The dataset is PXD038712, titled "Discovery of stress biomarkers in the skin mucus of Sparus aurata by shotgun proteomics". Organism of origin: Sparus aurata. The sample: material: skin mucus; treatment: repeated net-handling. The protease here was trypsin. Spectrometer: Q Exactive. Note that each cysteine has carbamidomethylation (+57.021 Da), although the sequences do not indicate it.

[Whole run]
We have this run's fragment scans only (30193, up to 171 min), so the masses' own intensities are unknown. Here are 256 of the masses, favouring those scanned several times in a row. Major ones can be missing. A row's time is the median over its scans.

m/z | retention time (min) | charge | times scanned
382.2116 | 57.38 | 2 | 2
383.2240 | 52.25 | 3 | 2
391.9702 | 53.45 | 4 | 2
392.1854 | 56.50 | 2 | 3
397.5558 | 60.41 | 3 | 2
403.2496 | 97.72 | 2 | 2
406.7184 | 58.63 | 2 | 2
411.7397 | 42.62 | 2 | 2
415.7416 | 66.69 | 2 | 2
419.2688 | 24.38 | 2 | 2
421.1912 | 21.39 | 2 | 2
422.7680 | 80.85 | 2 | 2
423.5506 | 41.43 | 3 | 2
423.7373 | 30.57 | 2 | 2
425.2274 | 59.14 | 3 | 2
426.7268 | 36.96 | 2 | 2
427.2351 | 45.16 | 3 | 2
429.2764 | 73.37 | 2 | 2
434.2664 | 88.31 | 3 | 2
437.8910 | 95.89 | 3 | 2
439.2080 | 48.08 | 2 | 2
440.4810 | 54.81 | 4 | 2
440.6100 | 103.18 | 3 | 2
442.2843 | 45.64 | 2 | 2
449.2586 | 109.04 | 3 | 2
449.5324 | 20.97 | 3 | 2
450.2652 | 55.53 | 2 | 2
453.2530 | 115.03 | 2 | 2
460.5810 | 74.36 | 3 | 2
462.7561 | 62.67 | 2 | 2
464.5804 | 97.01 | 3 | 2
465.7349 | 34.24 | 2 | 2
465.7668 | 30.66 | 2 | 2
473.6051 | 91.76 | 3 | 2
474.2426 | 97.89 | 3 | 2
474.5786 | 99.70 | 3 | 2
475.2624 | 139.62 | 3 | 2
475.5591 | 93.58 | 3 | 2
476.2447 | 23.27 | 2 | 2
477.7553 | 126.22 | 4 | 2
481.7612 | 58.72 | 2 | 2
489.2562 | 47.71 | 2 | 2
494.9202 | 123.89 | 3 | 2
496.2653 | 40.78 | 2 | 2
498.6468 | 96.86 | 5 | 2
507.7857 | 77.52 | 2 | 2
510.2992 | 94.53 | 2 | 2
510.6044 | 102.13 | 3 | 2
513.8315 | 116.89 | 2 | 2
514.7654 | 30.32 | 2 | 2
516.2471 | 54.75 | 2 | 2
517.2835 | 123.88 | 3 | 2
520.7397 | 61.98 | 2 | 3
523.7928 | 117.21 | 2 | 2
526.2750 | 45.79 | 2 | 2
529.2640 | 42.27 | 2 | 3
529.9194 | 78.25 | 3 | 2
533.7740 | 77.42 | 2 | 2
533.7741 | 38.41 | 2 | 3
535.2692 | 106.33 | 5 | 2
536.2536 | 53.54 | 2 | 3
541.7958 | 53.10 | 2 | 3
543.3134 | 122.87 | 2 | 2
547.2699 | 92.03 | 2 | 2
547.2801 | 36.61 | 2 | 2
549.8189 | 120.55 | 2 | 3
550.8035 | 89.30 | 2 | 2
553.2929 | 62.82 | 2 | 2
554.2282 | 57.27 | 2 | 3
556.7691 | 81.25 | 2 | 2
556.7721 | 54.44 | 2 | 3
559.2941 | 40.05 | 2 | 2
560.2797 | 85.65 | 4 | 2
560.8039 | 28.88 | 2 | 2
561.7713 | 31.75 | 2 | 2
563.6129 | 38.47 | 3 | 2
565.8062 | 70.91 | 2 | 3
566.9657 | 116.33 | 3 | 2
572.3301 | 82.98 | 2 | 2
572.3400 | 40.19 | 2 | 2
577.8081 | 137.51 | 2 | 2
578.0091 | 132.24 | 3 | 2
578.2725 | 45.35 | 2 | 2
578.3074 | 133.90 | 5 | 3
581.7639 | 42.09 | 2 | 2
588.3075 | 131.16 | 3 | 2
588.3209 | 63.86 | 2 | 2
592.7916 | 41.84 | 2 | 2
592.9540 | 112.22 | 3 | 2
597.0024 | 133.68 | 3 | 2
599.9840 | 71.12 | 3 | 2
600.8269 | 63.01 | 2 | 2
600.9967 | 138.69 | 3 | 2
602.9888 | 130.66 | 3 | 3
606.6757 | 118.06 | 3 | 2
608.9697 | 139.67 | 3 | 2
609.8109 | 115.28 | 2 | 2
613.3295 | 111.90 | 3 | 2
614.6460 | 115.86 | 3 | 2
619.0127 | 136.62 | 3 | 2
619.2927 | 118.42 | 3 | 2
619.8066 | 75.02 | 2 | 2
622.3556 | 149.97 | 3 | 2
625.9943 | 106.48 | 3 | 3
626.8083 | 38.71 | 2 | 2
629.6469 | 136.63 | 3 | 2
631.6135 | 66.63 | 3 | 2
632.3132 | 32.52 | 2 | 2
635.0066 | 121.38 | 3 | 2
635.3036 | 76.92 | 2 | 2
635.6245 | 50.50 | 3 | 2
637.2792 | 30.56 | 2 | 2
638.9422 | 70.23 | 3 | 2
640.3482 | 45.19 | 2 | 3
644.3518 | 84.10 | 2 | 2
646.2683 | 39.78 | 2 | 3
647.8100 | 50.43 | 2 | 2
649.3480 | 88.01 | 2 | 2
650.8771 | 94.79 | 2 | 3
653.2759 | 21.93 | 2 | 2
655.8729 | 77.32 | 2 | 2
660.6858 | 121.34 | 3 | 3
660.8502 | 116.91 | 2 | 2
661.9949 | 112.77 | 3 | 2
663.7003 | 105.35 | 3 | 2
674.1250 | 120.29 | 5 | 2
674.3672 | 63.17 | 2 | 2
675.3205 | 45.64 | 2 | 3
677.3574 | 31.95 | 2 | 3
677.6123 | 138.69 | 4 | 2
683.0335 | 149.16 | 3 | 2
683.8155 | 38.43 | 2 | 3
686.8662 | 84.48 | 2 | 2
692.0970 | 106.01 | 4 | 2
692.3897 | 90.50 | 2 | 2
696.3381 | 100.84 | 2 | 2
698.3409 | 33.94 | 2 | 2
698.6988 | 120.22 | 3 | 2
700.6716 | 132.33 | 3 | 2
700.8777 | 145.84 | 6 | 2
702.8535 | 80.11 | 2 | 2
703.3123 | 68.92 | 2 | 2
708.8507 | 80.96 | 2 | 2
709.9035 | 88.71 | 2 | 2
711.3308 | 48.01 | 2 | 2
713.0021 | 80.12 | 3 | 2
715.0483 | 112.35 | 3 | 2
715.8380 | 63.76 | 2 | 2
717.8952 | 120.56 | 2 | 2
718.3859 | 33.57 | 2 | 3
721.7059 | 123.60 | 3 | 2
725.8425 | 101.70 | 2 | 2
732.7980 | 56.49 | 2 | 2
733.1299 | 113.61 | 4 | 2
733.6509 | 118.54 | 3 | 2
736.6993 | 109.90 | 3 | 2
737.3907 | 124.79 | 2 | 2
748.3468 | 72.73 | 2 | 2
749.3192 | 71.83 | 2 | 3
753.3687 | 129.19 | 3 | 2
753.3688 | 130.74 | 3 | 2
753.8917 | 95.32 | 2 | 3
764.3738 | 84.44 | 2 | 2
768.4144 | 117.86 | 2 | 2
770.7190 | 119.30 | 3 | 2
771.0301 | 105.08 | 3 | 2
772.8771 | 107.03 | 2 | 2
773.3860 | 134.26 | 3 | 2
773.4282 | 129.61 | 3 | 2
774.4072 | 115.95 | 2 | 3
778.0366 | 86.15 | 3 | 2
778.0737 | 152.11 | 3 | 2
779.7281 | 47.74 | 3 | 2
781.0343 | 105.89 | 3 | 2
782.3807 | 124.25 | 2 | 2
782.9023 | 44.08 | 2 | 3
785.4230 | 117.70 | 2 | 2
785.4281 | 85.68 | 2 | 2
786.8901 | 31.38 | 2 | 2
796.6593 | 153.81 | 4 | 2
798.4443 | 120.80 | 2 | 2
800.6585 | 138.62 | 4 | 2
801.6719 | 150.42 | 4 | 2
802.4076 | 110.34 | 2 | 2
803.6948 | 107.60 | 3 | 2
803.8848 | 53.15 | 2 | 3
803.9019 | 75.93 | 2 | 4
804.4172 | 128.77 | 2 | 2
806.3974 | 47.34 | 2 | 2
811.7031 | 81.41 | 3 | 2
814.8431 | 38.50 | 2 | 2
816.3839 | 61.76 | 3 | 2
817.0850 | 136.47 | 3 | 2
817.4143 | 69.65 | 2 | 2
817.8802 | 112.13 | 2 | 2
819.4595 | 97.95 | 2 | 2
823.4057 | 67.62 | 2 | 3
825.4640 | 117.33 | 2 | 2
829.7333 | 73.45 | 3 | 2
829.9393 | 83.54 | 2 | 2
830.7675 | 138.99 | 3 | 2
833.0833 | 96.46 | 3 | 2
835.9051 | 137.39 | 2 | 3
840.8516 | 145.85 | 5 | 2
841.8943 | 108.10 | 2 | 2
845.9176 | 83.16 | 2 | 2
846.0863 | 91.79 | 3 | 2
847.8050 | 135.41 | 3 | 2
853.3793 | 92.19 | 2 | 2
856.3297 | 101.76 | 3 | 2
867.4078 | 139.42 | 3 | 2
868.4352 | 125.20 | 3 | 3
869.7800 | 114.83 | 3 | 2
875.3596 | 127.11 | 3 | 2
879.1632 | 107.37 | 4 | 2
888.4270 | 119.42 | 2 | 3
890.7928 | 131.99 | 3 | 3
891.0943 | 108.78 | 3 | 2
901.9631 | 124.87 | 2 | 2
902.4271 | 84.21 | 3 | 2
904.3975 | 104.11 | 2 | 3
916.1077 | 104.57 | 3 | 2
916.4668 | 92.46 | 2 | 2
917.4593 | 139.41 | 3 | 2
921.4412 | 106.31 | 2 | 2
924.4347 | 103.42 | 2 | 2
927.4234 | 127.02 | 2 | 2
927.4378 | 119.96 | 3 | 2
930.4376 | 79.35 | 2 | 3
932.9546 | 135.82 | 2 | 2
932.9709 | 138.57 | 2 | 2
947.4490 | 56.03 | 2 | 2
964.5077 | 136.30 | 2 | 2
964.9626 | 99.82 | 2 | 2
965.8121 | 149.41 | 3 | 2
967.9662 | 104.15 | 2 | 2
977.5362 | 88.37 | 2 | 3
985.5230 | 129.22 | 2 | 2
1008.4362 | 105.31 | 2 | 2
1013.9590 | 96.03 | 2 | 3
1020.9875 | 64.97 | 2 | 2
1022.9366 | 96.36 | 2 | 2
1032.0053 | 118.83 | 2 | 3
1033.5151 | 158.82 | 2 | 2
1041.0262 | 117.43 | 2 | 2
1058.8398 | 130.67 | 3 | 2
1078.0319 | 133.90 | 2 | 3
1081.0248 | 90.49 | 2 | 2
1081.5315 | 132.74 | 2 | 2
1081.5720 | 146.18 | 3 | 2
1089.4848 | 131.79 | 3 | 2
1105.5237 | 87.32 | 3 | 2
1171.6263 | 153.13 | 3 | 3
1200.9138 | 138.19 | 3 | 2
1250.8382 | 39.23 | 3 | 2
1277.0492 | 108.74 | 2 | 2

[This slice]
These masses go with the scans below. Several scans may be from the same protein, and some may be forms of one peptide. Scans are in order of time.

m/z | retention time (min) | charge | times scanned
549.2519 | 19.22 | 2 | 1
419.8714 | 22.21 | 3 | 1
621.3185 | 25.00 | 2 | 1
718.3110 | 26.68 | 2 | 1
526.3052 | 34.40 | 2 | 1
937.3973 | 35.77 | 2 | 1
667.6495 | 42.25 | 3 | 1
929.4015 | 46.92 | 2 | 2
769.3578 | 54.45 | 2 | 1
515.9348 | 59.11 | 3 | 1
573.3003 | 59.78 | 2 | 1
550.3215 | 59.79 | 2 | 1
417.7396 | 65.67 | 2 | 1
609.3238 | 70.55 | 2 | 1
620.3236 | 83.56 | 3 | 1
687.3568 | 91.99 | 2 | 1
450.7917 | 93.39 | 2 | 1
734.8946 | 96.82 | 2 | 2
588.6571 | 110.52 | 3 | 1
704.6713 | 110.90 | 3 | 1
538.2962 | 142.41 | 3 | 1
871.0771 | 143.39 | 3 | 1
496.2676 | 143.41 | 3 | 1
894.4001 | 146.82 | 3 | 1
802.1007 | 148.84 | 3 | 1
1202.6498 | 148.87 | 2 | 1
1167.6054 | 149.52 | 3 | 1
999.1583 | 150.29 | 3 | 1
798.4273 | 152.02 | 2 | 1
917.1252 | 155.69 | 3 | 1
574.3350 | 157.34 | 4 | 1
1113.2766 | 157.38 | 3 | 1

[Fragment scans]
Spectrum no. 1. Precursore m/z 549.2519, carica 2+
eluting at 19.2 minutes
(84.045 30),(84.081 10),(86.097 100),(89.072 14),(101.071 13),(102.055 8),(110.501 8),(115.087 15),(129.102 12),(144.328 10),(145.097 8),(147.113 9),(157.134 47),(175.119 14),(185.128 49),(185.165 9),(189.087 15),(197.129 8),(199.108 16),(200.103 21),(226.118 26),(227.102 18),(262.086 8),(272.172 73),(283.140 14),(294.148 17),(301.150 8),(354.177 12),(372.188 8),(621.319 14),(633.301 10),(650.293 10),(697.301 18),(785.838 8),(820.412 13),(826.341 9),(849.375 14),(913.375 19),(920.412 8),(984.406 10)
Best match: IASESGCVM[Oxidation]K (0.99)
Ions assigned:
84.045  immonium E-H2O
84.081  immonium K-NH3
86.097  immonium L/I
102.055  immonium E
129.102  y1-H2O
147.113  y1
157.134  a2
185.128  b2
294.148  y2
633.301  y6-CH4SO
697.301  y6
826.341  y7
849.375  y8-CH4SO
913.375  y8
920.412  y9-CH4SO
984.406  y9

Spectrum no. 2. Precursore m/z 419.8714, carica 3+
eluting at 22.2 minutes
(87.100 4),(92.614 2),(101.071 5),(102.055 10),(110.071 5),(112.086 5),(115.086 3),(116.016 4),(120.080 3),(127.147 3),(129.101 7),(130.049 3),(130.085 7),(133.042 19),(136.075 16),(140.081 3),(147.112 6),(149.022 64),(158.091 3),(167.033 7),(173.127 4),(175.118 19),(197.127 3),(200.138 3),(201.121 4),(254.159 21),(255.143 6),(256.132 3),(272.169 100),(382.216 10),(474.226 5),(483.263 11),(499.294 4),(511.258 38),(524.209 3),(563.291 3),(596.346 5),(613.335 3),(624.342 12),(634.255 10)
Best match: RPQELCSDPR (0.99)
Ions assigned:
101.071  immonium Q
102.055  immonium E
112.086  immonium R-NH3
133.042  immonium C(cam)
158.091  y1-NH3
175.118  y1
254.159  b2
255.143  y2-NH3
256.132  b4++
272.169  y2
382.216  b3
474.226  y4
483.263  a4
511.258  b4
596.346  a5
624.342  b5
634.255  y5

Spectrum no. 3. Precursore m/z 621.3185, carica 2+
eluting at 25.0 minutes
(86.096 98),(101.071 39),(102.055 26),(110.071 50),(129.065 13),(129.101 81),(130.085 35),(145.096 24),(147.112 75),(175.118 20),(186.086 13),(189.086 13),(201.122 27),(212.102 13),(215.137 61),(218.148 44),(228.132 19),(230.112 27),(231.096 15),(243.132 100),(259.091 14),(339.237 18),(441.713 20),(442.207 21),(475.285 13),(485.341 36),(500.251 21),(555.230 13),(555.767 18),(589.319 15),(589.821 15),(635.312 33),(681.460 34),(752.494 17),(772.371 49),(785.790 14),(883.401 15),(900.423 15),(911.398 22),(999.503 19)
Best match: LEVQHCSGIAK (0.99)
Ions assigned:
86.096  immonium L/I
101.071  immonium Q
102.055  immonium E
110.071  immonium H
129.101  y1-H2O
130.085  y1-NH3
147.112  y1
201.122  y2-NH3
215.137  a2
218.148  y2
228.132  VQ internal
243.132  b2
441.713  y8-H2O++
442.207  y8-NH3++
475.285  y5
500.251  y9++
555.767  y10-H2O++
635.312  y6
772.371  y7
883.401  y8-NH3
900.423  y8
911.398  b8
999.503  y9

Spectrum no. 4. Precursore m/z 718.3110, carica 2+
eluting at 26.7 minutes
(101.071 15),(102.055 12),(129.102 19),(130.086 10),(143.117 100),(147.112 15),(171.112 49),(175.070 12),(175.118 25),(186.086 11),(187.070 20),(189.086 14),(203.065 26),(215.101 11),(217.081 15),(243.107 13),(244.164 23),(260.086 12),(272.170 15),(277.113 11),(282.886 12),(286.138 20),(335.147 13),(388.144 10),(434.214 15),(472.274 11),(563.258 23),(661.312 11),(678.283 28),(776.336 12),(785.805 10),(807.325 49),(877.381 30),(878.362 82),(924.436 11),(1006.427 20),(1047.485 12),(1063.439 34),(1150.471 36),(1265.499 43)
Best match: AVDSGQAEDEVCR (0.99)
Ions assigned:
101.071  immonium Q
102.055  immonium E
143.117  a2
171.112  b2
175.070  DS-CO internal
175.118  y1
186.086  GQ internal
203.065  DS internal
215.101  VD internal
260.086  DSG internal
286.138  b3
335.147  y2
388.144  DSGQ internal
434.214  y3
563.258  y4
678.283  y5
807.325  y6
878.362  y7
1006.427  y8
1063.439  y9
1150.471  y10
1265.499  y11

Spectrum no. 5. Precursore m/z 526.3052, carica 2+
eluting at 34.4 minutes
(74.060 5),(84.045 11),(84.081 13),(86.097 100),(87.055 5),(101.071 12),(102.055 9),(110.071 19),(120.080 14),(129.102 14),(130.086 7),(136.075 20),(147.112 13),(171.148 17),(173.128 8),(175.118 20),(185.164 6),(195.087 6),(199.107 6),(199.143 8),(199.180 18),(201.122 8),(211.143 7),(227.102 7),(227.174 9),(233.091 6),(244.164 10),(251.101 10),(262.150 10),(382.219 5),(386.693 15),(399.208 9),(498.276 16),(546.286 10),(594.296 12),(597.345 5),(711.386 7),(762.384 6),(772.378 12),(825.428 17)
Best match: ILNNVVSHR (0.99)
Ions assigned:
86.097  immonium L/I
87.055  immonium N
110.071  immonium H
171.148  VV-CO internal
175.118  y1
199.143  VV internal
199.180  a2
227.174  b2
399.208  y3
498.276  y4
597.345  y5
711.386  y6
825.428  y7

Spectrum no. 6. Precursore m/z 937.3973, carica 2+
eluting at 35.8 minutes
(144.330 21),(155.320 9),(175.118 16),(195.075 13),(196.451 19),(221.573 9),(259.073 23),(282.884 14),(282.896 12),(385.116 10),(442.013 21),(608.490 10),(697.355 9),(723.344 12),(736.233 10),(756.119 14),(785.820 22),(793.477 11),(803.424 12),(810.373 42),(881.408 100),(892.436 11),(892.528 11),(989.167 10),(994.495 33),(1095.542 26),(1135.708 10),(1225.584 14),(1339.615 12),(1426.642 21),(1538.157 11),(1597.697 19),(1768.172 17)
Best match: EM[Oxidation]GNSDETIASTCSTVR (0.99)
Ions assigned:
175.118  y1
259.073  b2-H2O
723.344  y6
810.373  y7
881.408  y8
994.495  y9
1095.542  y10
1339.615  y12
1426.642  y13
1597.697  y15

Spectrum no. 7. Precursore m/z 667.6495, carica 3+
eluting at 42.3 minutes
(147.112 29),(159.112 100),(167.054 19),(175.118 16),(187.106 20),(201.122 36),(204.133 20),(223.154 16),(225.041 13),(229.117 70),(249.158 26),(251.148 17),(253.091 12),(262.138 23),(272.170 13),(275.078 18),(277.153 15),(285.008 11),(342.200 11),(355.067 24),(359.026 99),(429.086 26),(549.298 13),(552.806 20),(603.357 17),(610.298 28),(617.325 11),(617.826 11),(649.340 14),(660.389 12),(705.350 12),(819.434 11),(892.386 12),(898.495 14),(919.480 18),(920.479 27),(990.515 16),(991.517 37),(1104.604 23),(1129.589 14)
Best match: SVNCNEAEAQTHTALIDK (0.90)
Ions assigned:
147.112  y1
159.112  a2
187.106  b2
262.138  y2
342.200  LID internal
549.298  y10++
649.340  y12++
660.389  y6
705.350  y13-NH3++
898.495  y8

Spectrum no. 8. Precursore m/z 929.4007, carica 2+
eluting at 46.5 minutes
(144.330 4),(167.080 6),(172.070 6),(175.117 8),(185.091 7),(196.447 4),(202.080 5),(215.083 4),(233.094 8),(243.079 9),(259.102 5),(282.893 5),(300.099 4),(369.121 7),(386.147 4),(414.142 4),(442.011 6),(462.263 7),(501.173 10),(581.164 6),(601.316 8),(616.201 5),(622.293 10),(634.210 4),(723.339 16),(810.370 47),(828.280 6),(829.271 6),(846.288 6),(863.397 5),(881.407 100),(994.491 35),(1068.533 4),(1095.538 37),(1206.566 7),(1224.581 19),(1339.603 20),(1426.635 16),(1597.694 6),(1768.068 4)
Against scan 6, the neutral mass is about 15.99 Da lighter. Shared peaks include that scan's y6, y7, y8, y9, y10, y12, y13 and y15.
Best match: EMGNSDETIASTCSTVR (0.99)
Ions assigned:
172.070  GN internal
175.117  y1
202.080  NS internal
233.094  a2
243.079  b2-H2O
259.102  GNS internal
300.099  b3-H2O
414.142  b4-H2O
462.263  y4
501.173  b5-H2O
616.201  b6-H2O
622.293  y5
634.210  b6
723.339  y6
810.370  y7
846.288  b8-H2O
863.397  y8-H2O
881.407  y8
994.491  y9
1095.538  y10
1206.566  y11-H2O
1224.581  y11
1339.603  y12
1426.635  y13
1597.694  y15

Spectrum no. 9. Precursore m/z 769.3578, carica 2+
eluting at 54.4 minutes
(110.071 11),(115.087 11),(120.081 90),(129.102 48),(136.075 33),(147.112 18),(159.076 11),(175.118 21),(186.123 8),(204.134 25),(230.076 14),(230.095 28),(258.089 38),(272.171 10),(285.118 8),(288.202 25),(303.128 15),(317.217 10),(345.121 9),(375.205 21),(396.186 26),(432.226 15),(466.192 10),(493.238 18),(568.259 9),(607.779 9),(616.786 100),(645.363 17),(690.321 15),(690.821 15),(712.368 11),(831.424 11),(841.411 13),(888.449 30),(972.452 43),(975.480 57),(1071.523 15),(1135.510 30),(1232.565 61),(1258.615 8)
Best match: SAFPCSGGESQALAR (0.99)
Ions assigned:
120.081  immonium F
159.076  b2
175.118  y1
230.095  PC-CO internal
258.089  PC internal
345.121  PCS internal
568.259  y11++
607.779  y12-H2O++
616.786  y12++
645.363  y6
690.321  y13++
690.821  y13++ iso1
831.424  y8
888.449  y9
975.480  y10
1135.510  y11
1232.565  y12

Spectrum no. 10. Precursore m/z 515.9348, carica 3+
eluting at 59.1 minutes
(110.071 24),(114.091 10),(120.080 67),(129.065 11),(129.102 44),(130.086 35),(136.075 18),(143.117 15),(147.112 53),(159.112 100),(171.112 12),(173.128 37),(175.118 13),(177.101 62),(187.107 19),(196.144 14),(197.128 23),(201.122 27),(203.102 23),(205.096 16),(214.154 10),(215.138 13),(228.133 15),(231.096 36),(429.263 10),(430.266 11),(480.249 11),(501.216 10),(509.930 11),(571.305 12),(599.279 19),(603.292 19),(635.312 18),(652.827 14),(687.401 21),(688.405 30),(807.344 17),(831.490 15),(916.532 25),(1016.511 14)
Best match: SVTELGPNLSYTHK (0.90)
Ions assigned:
110.071  immonium H
129.102  y1-H2O
130.086  y1-NH3
136.075  immonium Y
147.112  y1
159.112  a2
187.107  b2
480.249  y8++
509.930  precursor-H2O+++
635.312  y5
1016.511  y9

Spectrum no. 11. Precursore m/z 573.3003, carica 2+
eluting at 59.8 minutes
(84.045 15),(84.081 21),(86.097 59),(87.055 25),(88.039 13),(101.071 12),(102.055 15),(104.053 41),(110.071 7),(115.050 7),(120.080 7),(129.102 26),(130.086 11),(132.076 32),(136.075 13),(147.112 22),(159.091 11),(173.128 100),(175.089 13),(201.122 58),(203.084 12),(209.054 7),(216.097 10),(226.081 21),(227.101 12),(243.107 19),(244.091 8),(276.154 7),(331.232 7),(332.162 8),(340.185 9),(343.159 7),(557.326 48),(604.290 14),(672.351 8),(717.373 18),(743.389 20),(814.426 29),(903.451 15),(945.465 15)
Best match: SLMAADPEIAK (0.90)
Ions assigned:
84.045  immonium E-H2O
84.081  immonium K-NH3
86.097  immonium L/I
88.039  immonium D
102.055  immonium E
104.053  immonium M
129.102  y1-H2O
130.086  y1-NH3
147.112  y1
173.128  a2
175.089  MA-CO internal
201.122  b2
203.084  MA internal
227.101  PE internal
331.232  y3
332.162  b3
340.185  PEI internal
557.326  y5
672.351  y6
743.389  y7
814.426  y8
945.465  y9

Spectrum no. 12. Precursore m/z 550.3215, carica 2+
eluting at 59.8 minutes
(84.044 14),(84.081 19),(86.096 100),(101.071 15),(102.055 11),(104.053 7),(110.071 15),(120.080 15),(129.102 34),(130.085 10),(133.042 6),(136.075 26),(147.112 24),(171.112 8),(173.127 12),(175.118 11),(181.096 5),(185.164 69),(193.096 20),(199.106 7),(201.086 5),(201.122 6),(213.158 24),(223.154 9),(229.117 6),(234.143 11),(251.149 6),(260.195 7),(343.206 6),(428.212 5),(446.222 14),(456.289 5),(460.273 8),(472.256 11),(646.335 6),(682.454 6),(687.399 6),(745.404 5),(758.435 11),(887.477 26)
Best match: LVEAVQAELK (0.99)
Ions assigned:
84.044  immonium E-H2O
84.081  immonium K-NH3
86.096  immonium L/I
101.071  immonium Q
102.055  immonium E
129.102  y1-H2O
130.085  y1-NH3
147.112  y1
171.112  AV internal
185.164  a2
201.086  EA internal
201.122  VE-CO internal
213.158  b2
229.117  VE internal
260.195  y2
428.212  EAVQ internal
460.273  y4
687.399  y6
758.435  y7
887.477  y8

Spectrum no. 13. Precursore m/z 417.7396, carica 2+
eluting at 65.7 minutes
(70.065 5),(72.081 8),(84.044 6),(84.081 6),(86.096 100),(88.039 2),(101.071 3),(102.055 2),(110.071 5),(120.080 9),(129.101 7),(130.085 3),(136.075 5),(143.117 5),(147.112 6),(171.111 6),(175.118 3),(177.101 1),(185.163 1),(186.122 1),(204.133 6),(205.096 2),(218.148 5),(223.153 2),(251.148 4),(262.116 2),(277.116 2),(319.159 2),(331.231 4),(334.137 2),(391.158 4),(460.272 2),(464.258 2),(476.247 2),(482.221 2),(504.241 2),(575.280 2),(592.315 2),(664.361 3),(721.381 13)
Best match: LGGFELAK (0.99)
Ions assigned:
84.044  immonium E-H2O
84.081  immonium K-NH3
86.096  immonium L/I
102.055  immonium E
120.080  immonium F
129.101  y1-H2O
130.085  y1-NH3
143.117  a2
147.112  y1
171.111  b2
177.101  GF-CO internal
205.096  GF internal
218.148  y2
262.116  GGF internal
277.116  FE internal
331.231  y3
334.137  GFE internal
391.158  GGFE internal
460.272  y4
476.247  a5
504.241  b5
664.361  y6
721.381  y7

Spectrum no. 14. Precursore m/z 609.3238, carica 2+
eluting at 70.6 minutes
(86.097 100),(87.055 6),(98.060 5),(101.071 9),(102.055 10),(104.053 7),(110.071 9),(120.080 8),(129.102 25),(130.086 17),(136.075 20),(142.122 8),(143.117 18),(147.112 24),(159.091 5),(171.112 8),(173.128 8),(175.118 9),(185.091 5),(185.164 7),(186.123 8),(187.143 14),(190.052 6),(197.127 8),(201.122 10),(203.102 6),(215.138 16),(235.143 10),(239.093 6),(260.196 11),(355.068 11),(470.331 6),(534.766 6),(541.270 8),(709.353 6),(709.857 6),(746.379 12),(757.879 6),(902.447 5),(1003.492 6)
Best match: LTTNDIDNALK (0.90)
Ions assigned:
86.097  immonium L/I
87.055  immonium N
129.102  y1-H2O
130.086  y1-NH3
147.112  y1
185.091  TT-H2O internal
187.143  a2
197.127  b2-H2O
203.102  TT internal
215.138  b2
260.196  y2
902.447  y8
1003.492  y9

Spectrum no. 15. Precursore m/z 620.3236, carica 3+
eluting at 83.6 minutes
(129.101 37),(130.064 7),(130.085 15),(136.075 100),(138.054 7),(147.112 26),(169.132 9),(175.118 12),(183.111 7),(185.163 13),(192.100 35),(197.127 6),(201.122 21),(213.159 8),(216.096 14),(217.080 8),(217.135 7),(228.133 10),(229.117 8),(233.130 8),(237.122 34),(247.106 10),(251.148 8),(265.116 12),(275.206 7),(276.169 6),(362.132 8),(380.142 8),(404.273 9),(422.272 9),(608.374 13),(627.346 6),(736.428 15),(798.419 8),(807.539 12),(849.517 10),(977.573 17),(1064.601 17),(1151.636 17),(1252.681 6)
Best match: YTDLNTSSGAIQSVFKK (0.99)
Ions assigned:
129.101  y1-H2O
130.085  y1-NH3
136.075  immonium Y
147.112  y1
201.122  DL-CO internal
216.096  NT internal
217.080  TD internal
228.133  LN internal
229.117  DL internal
237.122  a2
247.106  b2-H2O
265.116  b2
275.206  y2
276.169  FK internal
362.132  b3-H2O
380.142  b3
422.272  y3
608.374  y5
736.428  y6
849.517  y7
977.573  y9
1064.601  y10
1151.636  y11
1252.681  y12

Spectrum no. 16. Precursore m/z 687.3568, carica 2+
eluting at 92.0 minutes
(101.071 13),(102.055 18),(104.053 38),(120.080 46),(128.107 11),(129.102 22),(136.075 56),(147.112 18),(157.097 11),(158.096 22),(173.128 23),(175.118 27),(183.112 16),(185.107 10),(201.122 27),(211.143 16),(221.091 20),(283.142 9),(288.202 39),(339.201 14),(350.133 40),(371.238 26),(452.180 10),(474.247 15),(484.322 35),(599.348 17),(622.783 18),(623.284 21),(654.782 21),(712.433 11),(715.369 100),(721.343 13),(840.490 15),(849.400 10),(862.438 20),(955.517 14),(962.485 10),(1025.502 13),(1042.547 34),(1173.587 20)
Best match: VTMSDQLDLPVR (0.99)
Ions assigned:
101.071  immonium Q
104.053  immonium M
173.128  a2
175.118  y1
183.112  b2-H2O
201.122  b2
371.238  y3
484.322  y4
599.348  y5
712.433  y6
840.490  y7
955.517  y8
1042.547  y9
1173.587  y10
Likely co-fragmented peptide: YGEYFPGTGDLR/2 at m/z 687.82, with b2 221.091, y2 288.202, b3 350.133, y7 715.369, y8 862.438, y9 1025.502

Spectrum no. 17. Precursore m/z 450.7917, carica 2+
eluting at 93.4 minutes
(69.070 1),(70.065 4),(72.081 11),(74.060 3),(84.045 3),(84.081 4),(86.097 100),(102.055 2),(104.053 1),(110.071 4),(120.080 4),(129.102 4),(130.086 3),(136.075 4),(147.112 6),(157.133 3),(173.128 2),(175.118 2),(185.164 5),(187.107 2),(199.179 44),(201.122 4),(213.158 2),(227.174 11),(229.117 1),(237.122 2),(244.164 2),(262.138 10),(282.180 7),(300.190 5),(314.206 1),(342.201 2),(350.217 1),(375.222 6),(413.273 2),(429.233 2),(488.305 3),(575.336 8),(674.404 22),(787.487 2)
Best match: LIVSLLDK (0.99)
Ions assigned:
72.081  immonium V
84.081  immonium K-NH3
86.097  immonium L/I
129.102  y1-H2O
130.086  y1-NH3
147.112  y1
173.128  SL-CO internal
185.164  IV-CO internal
187.107  VS internal
199.179  a2
201.122  SL internal
213.158  IV internal
227.174  b2
229.117  LD internal
262.138  y2
282.180  IVS-H2O internal
300.190  IVS internal
314.206  SLL internal
342.201  LLD internal
375.222  y3
413.273  b4
429.233  SLLD internal
488.305  y4
575.336  y5
674.404  y6
787.487  y7

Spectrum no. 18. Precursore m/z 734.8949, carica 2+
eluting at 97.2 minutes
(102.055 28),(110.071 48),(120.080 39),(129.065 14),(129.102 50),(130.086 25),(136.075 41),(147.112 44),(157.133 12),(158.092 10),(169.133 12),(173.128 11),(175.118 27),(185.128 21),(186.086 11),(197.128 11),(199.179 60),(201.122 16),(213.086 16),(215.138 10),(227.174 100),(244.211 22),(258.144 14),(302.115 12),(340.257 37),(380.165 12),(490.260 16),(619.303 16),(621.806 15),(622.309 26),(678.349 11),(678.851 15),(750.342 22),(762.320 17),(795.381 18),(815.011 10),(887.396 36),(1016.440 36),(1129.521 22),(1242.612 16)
Best match: ILLIEHMESQQK (0.99)
Ions assigned:
102.055  immonium E
110.071  immonium H
129.102  y1-H2O
130.086  y1-NH3
147.112  y1
199.179  a2
227.174  b2
258.144  y2-NH3
340.257  b3
490.260  y4
619.303  y5
621.806  y10++
678.349  y11++
678.851  y11++ iso1
750.342  y6
887.396  y7
1016.440  y8
1129.521  y9
1242.612  y10

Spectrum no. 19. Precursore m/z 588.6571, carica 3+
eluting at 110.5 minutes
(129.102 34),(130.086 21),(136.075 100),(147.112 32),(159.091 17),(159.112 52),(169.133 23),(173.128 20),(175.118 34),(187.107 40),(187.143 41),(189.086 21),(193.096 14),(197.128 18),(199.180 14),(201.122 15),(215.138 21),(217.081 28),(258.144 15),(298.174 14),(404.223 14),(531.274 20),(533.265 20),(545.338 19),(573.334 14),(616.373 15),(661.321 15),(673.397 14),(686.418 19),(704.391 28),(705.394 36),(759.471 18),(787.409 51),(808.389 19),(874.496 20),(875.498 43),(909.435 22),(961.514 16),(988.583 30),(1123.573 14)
Best match: MRIESLGYQLNALQK (0.90)
Ions assigned:
129.102  y1-H2O
130.086  y1-NH3
136.075  immonium Y
147.112  y1
201.122  b3++
258.144  y2-NH3
573.334  y5
686.418  y6
787.409  b7

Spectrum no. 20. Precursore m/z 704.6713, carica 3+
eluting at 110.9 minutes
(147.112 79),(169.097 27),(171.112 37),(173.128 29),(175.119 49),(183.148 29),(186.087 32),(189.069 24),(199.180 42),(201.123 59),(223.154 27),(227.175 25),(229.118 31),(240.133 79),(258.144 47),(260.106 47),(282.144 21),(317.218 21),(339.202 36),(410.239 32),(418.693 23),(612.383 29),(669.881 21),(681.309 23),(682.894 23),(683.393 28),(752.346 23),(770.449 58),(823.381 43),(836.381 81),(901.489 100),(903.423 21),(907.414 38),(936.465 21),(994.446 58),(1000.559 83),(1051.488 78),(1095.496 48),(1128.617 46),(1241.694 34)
Best match: GSLLGCSIDITSACETEAVK via the M+1 peak (0.90)
Ions assigned:
147.112  y1
240.133  b3-H2O
258.144  b3
317.218  y3
410.239  b5-H2O
418.693  y7++
836.381  y7
903.423  b9
907.414  y8
994.446  y9
1095.496  y10

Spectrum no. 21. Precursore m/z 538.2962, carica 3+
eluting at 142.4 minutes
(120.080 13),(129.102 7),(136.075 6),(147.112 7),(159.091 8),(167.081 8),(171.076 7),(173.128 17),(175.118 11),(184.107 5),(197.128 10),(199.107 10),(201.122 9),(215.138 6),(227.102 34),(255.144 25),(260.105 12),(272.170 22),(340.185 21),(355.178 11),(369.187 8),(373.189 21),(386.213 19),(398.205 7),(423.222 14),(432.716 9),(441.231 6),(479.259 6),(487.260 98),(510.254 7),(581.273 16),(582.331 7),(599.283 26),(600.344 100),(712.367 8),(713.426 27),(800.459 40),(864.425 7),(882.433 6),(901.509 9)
Best match: QMLPELTSLLTNPR (0.99)
Ions assigned:
173.128  SL-CO internal
175.118  y1
197.128  LT-H2O internal
199.107  PE-CO internal
201.122  SL internal
215.138  LT internal
227.102  PE internal
255.144  y2-NH3
260.105  b2
272.170  y2
340.185  LPE internal
355.178  b3-H2O
369.187  y3-NH3
373.189  b3
386.213  y3
441.231  PELT internal
487.260  y4
581.273  b5-H2O
582.331  y5-H2O
599.283  b5
600.344  y5
712.367  b6
713.426  y6
800.459  y7
882.433  b8-H2O
901.509  y8

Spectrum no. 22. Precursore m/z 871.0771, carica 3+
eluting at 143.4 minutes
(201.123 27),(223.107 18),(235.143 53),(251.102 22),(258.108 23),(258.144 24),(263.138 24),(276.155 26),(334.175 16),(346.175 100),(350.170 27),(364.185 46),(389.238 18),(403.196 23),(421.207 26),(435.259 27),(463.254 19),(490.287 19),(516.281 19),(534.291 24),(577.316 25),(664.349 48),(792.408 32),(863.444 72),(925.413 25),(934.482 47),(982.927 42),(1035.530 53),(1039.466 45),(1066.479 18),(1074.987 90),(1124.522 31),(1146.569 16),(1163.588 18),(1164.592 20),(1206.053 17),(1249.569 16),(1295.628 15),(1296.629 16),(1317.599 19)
Best match: unidentified

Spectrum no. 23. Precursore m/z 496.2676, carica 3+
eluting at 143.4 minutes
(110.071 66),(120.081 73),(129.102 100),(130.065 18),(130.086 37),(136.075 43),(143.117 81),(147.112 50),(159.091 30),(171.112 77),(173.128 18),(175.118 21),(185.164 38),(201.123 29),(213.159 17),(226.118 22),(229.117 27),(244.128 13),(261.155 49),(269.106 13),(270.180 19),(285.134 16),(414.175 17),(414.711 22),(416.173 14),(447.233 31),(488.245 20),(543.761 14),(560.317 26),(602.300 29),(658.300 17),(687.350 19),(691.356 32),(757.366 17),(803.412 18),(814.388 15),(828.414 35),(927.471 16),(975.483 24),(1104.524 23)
Best match: LGLVEFHMLWNK (0.99)
Ions assigned:
110.071  immonium H
120.081  immonium F
129.102  y1-H2O
130.086  y1-NH3
143.117  a2
147.112  y1
159.091  immonium W
171.112  b2
185.164  LV-CO internal
201.123  VE-CO internal
213.159  LV internal
229.117  VE internal
244.128  y2-NH3
261.155  y2
269.106  HM internal
270.180  GLV internal
285.134  FH internal
414.175  EFH internal
414.711  y6++
416.173  FHM internal
447.233  y3
488.245  y7++
543.761  y8-H2O++
560.317  y4
602.300  y9++
687.350  y11++
691.356  y5
828.414  y6
927.471  b8
975.483  y7
1104.524  y8

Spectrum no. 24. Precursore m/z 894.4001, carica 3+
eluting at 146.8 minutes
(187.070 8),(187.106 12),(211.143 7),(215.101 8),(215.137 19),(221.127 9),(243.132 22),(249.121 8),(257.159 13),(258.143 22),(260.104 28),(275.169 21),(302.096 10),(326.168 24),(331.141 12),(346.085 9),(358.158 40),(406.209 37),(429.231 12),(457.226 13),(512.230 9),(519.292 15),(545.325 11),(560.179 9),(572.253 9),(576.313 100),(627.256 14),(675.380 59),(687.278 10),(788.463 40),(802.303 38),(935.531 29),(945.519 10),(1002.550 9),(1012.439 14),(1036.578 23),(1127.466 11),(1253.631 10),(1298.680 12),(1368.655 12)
Best match: LEDVDDDPLDGEDGCTFLVGLMQK (0.99)
Ions assigned:
187.070  GE internal
187.106  DV-CO internal
211.143  PL internal
215.101  DV internal
215.137  a2
221.127  TF-CO internal
243.132  b2
249.121  TF internal
257.159  y2-H2O
258.143  y2-NH3
260.104  MQ internal
275.169  y2
302.096  DGE internal
326.168  DPL internal
346.085  DDD internal
358.158  b3
406.209  y3
429.231  a4
457.226  b4
512.230  PLDGE internal
519.292  y4
572.253  b5
576.313  y5
627.256  PLDGED internal
675.380  y6
687.278  b6
788.463  y7
802.303  b7
935.531  y8
1012.439  b9
1036.578  y9
1127.466  b10
1253.631  y11
1368.655  y12

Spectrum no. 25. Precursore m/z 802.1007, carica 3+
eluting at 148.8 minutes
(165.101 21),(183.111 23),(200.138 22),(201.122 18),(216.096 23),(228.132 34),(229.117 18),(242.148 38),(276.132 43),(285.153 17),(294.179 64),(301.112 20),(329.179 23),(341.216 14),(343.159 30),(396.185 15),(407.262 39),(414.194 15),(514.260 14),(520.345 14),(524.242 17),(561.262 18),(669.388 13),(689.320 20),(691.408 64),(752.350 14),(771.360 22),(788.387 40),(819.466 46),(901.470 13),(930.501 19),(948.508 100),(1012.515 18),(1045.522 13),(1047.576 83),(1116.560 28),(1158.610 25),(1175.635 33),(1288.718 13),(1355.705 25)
Best match: LNDAFQVLSGALQVEQGNLLFK (0.99)
Ions assigned:
183.111  LS-H2O internal
200.138  a2
201.122  LS internal
216.096  SGA internal
228.132  b2
229.117  VE internal
242.148  LQ internal
276.132  FQ internal
285.153  GNL internal
294.179  y2
301.112  NDA internal
329.179  LSGA internal
341.216  QVL internal
343.159  b3
396.185  b4-H2O
407.262  y3
414.194  b4
520.345  y4
561.262  b5
689.320  b6
691.408  y6
771.360  b7-NH3
788.387  b7
819.466  y7
901.470  b8
930.501  y8-H2O
948.508  y8
1045.522  b10
1047.576  y9
1116.560  b11
1158.610  y10-NH3
1175.635  y10
1288.718  y11

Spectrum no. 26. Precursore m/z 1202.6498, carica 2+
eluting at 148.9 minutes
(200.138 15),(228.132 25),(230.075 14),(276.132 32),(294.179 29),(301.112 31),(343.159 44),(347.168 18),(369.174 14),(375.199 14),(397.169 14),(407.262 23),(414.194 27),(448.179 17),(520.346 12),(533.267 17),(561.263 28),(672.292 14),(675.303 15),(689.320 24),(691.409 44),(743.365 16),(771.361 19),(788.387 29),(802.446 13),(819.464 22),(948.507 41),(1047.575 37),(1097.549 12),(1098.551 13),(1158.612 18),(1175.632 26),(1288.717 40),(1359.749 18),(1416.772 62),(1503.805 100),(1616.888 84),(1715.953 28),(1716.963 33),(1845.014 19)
The same neutral mass as scan 25, at another charge and at about the same time. Recurring here: that scan's y3, y4, y6, y7, y8, y9, y10 and y11.
Best match: LNDAFQVLSGALQVEQGNLLFK (0.99)
Ions assigned:
200.138  a2
228.132  b2
230.075  ND internal
276.132  FQ internal
294.179  y2
301.112  NDA internal
343.159  b3
347.168  AFQ internal
375.199  FQV internal
397.169  b4-NH3
407.262  y3
414.194  b4
448.179  NDAF internal
520.346  y4
533.267  a5
561.263  b5
672.292  b6-NH3
689.320  b6
691.409  y6
771.361  b7-NH3
788.387  b7
802.446  y7-NH3
819.464  y7
948.507  y8
1047.575  y9
1098.551  b11-H2O
1158.612  y10-NH3
1175.632  y10
1288.717  y11
1359.749  y12
1416.772  y13
1503.805  y14
1616.888  y15
1715.953  y16
1716.963  y16 iso1

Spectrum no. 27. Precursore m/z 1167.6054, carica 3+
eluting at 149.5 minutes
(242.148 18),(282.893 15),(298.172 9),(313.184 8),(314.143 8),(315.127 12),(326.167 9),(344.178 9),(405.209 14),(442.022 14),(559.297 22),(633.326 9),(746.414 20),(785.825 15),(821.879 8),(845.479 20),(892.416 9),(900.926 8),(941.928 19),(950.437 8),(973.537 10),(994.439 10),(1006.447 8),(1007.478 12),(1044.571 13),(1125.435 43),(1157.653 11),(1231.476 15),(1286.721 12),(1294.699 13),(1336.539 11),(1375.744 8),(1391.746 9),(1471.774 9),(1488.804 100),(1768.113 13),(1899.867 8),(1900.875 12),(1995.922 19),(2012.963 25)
Best match: QLYCLLQTHQGQDGWALPPGPGLNIVQALQGQ (0.60)
Ions assigned:
242.148  b2
313.184  QAL internal
314.143  y3-H2O
315.127  y3-NH3
405.209  b3
821.879  b14++
941.928  b16-NH3++
950.437  b16++
1294.699  y13
1391.746  y14
1471.774  y15-NH3
1488.804  y15
1899.867  b16
1900.875  b16 iso1
1995.922  b17-NH3
2012.963  b17

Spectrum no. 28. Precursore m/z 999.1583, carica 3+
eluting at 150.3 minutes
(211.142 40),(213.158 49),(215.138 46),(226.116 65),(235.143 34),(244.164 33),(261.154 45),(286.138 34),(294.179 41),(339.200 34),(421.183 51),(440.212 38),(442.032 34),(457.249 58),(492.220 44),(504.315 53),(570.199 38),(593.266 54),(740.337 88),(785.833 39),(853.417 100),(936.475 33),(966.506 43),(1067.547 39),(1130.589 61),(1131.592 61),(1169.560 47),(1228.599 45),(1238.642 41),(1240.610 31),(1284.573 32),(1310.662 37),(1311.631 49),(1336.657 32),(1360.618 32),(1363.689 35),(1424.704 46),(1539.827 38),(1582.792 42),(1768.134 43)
Best match: MKFDVFEDFISPTTAAQTLLFTACNK (0.90)
Ions assigned:
261.154  y2
286.138  SPT internal
421.183  y3
492.220  y4
593.266  y5
740.337  y6
853.417  y7
966.506  y8
1067.547  y9
1228.599  y22-H2O++

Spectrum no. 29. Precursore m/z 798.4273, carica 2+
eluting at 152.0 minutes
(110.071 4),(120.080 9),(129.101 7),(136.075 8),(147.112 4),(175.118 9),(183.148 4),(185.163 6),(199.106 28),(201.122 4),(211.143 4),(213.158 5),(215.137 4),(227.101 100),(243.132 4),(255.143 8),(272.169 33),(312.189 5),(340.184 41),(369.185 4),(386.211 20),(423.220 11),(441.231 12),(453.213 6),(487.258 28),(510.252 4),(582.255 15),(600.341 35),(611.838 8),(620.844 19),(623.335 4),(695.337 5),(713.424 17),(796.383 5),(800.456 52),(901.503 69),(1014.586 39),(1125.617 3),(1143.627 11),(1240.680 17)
Relative to scan 21, this peptide measures about 17.03 Da lighter. Shared peaks include that scan's y1, y2, y3, y4, y5, y6, y7 and y8. Moved by the same mass: that scan's b5 to 582.255, b6 to 695.337.
Best match: [Gln->pyro-Glu]-QMLPELTSLLTNPR (0.99)
Ions assigned:
175.118  y1
183.148  LP-CO internal
199.106  PE-CO internal
201.122  SL internal
211.143  LP internal
215.137  LT internal
227.101  PE internal
243.132  EL internal
255.143  y2-NH3
272.169  y2
340.184  LPE internal
369.185  y3-NH3
386.211  y3
441.231  PELT internal
453.213  b4
487.258  y4
582.255  b5
600.341  y5
611.838  y11-H2O++
620.844  y11++
695.337  b6
713.424  y6
796.383  b7
800.456  y7
901.503  y8
1014.586  y9
1125.617  y10-H2O
1143.627  y10
1240.680  y11

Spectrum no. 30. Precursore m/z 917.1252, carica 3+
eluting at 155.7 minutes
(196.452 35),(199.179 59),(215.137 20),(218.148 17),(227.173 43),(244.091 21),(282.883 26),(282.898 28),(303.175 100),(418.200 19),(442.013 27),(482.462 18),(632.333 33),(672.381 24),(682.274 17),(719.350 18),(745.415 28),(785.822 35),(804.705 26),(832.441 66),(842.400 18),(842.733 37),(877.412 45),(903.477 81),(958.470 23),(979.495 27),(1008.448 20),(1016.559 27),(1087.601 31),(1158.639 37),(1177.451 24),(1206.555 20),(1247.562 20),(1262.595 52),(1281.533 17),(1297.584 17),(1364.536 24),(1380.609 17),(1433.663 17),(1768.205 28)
Best match: TDICQGGLGDCWLLAAIASLTLDQR via the M+2 peak (0.90)
Ions assigned:
303.175  y2
418.200  y3
632.333  y5
745.415  y6
832.441  y7
903.477  y8
1016.559  y9
1087.601  y10
1158.639  y11
1177.451  b11

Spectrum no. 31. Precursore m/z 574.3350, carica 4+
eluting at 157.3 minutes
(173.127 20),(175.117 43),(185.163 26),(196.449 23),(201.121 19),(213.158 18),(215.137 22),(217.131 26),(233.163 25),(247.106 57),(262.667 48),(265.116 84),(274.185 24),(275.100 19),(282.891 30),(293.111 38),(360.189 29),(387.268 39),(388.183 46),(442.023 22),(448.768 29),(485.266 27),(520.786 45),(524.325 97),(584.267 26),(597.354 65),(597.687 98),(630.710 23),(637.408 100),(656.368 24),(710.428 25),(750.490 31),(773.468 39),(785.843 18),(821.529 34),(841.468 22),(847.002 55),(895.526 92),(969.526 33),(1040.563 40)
Best match: EYIVPFIRPVMQALLHIVR (0.99)
Ions assigned:
175.117  y1
185.163  IV-CO internal
213.158  IV internal
262.667  y4++
265.116  a2
274.185  y2
275.100  b2-H2O
293.111  b2
387.268  y3
388.183  b3-H2O
524.325  y4
597.354  y15+++
597.687  y15+++ iso1
637.408  y5
710.428  PFIRPV internal
750.490  y6
773.468  y13++
821.529  y7
847.002  y14++
895.526  y15++

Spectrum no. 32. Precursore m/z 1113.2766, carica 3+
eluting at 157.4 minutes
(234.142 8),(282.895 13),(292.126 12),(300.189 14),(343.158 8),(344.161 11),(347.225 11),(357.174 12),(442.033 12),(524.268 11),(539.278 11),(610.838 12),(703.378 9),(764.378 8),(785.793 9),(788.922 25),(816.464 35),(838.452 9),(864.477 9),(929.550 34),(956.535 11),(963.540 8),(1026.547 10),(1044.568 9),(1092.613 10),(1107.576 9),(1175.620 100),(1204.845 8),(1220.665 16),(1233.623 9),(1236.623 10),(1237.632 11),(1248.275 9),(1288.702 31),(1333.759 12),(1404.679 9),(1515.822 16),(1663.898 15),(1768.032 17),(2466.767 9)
Best match: LPINHQIIYQLQDVFNLLPDVNLLEFTK (0.99)
Ions assigned:
292.126  YQ internal
343.158  QDV internal
357.174  LQD internal
524.268  y4
539.278  PDVNL internal
610.838  b10++
703.378  b6
788.922  b13++
816.464  b7
838.452  b14++
864.477  y7
929.550  b8
963.540  y8
1092.613  b9
1107.576  precursor-NH3+++
1175.620  y10
1220.665  b10
1288.702  y11
1333.759  b11
1515.822  y13

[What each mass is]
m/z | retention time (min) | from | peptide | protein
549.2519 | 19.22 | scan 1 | IASESGCVM[Oxidation]K | Uncharacterized LOC115582431 (A0A671USS1)
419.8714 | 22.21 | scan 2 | RPQELCSDPR | calpain-2 (A0A671YQ70)
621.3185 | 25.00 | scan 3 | LEVQHCSGIAK | PKP1
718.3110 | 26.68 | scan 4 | AVDSGQAEDEVCR | IGBP1C
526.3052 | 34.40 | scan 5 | ILNNVVSHR | calpain-2 (A0A671YQ70)
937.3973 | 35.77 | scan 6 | EM[Oxidation]GNSDETIASTCSTVR | PKP1
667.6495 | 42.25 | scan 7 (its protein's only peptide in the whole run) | SVNCNEAEAQTHTALIDK | UBR1 (rests on one peptide)
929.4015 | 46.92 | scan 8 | EMGNSDETIASTCSTVR | PKP1
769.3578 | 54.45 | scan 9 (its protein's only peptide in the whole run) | SAFPCSGGESQALAR | cry-dash (rests on one peptide)
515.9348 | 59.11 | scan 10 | SVTELGPNLSYTHK | Zgc:152891 (A0A671UZ76)
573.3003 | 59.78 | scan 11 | SLMAADPEIAK | PKP1
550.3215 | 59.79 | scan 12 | LVEAVQAELK | Zgc:152891 (A0A671UZ76)
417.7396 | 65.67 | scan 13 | LGGFELAK | MLKL
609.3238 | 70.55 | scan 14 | LTTNDIDNALK | TAF6
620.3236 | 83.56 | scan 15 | YTDLNTSSGAIQSVFKK | MLKL
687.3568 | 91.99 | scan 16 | VTMSDQLDLPVR | IPO7
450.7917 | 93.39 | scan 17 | LIVSLLDK | calpain-2 (A0A671YQ70)
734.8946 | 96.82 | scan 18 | ILLIEHMESQQK | MLKL
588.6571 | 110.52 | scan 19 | MRIESLGYQLNALQK | LMNB2
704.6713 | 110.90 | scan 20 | GSLLGCSIDITSACETEAVK via the M+1 peak | calpain-2 (A0A671YQ70)
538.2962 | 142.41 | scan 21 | QMLPELTSLLTNPR | PKP1
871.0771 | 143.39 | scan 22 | unknown | -
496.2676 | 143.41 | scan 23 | LGLVEFHMLWNK | calpain-2 (A0A671YQ70)
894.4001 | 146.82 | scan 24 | LEDVDDDPLDGEDGCTFLVGLMQK | calpain-2 (A0A671YQ70)
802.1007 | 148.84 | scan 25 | LNDAFQVLSGALQVEQGNLLFK | MLKL
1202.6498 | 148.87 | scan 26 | LNDAFQVLSGALQVEQGNLLFK | MLKL
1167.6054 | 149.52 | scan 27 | QLYCLLQTHQGQDGWALPPGPGLNIVQALQGQ (uncertain) | IRF6, if the peptide is right
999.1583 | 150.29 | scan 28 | MKFDVFEDFISPTTAAQTLLFTACNK | IPO7
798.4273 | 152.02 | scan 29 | [Gln->pyro-Glu]-QMLPELTSLLTNPR | PKP1
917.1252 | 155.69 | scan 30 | TDICQGGLGDCWLLAAIASLTLDQR via the M+2 peak | calpain-2 (A0A671YQ70)
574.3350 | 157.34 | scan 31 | EYIVPFIRPVMQALLHIVR | IPO7
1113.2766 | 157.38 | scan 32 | LPINHQIIYQLQDVFNLLPDVNLLEFTK | PSMD7

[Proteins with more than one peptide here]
- Scans 2, 5, 17, 20, 23, 24 and 30: 7 peptides of calpain-2 (LOC115597148, A0A671YQ70). These scans cover residues 77-86, 95-119, 235-254, 391-414, 553-561, 576-583 and 589-600 of its 705 residues.
- Scans 3, 6, 8, 11, 21 and 29: 4 peptides of Plakophilin 1 (PKP1, A0A671YI06). These scans cover residues 324-334 and 616-657 of its 727 residues.
- Scans 10 and 12: 2 peptides of Zgc:152891 (zgc:152891, A0A671UZ76). These scans cover residues 214-227 and 703-712 of its 743 residues.
- Scans 13, 15, 18, 25 and 26: 4 peptides of Mixed lineage kinase domain like pseudokinase (MLKL, A0A671U353). These scans cover residues 102-123, 147-158, 224-240 and 340-347 of its 469 residues.
- Scans 16, 28 and 31: 3 peptides of Importin 7 (IPO7, A0A671WA35). These scans cover residues 42-53, 378-403 and 533-551 of its 1051 residues.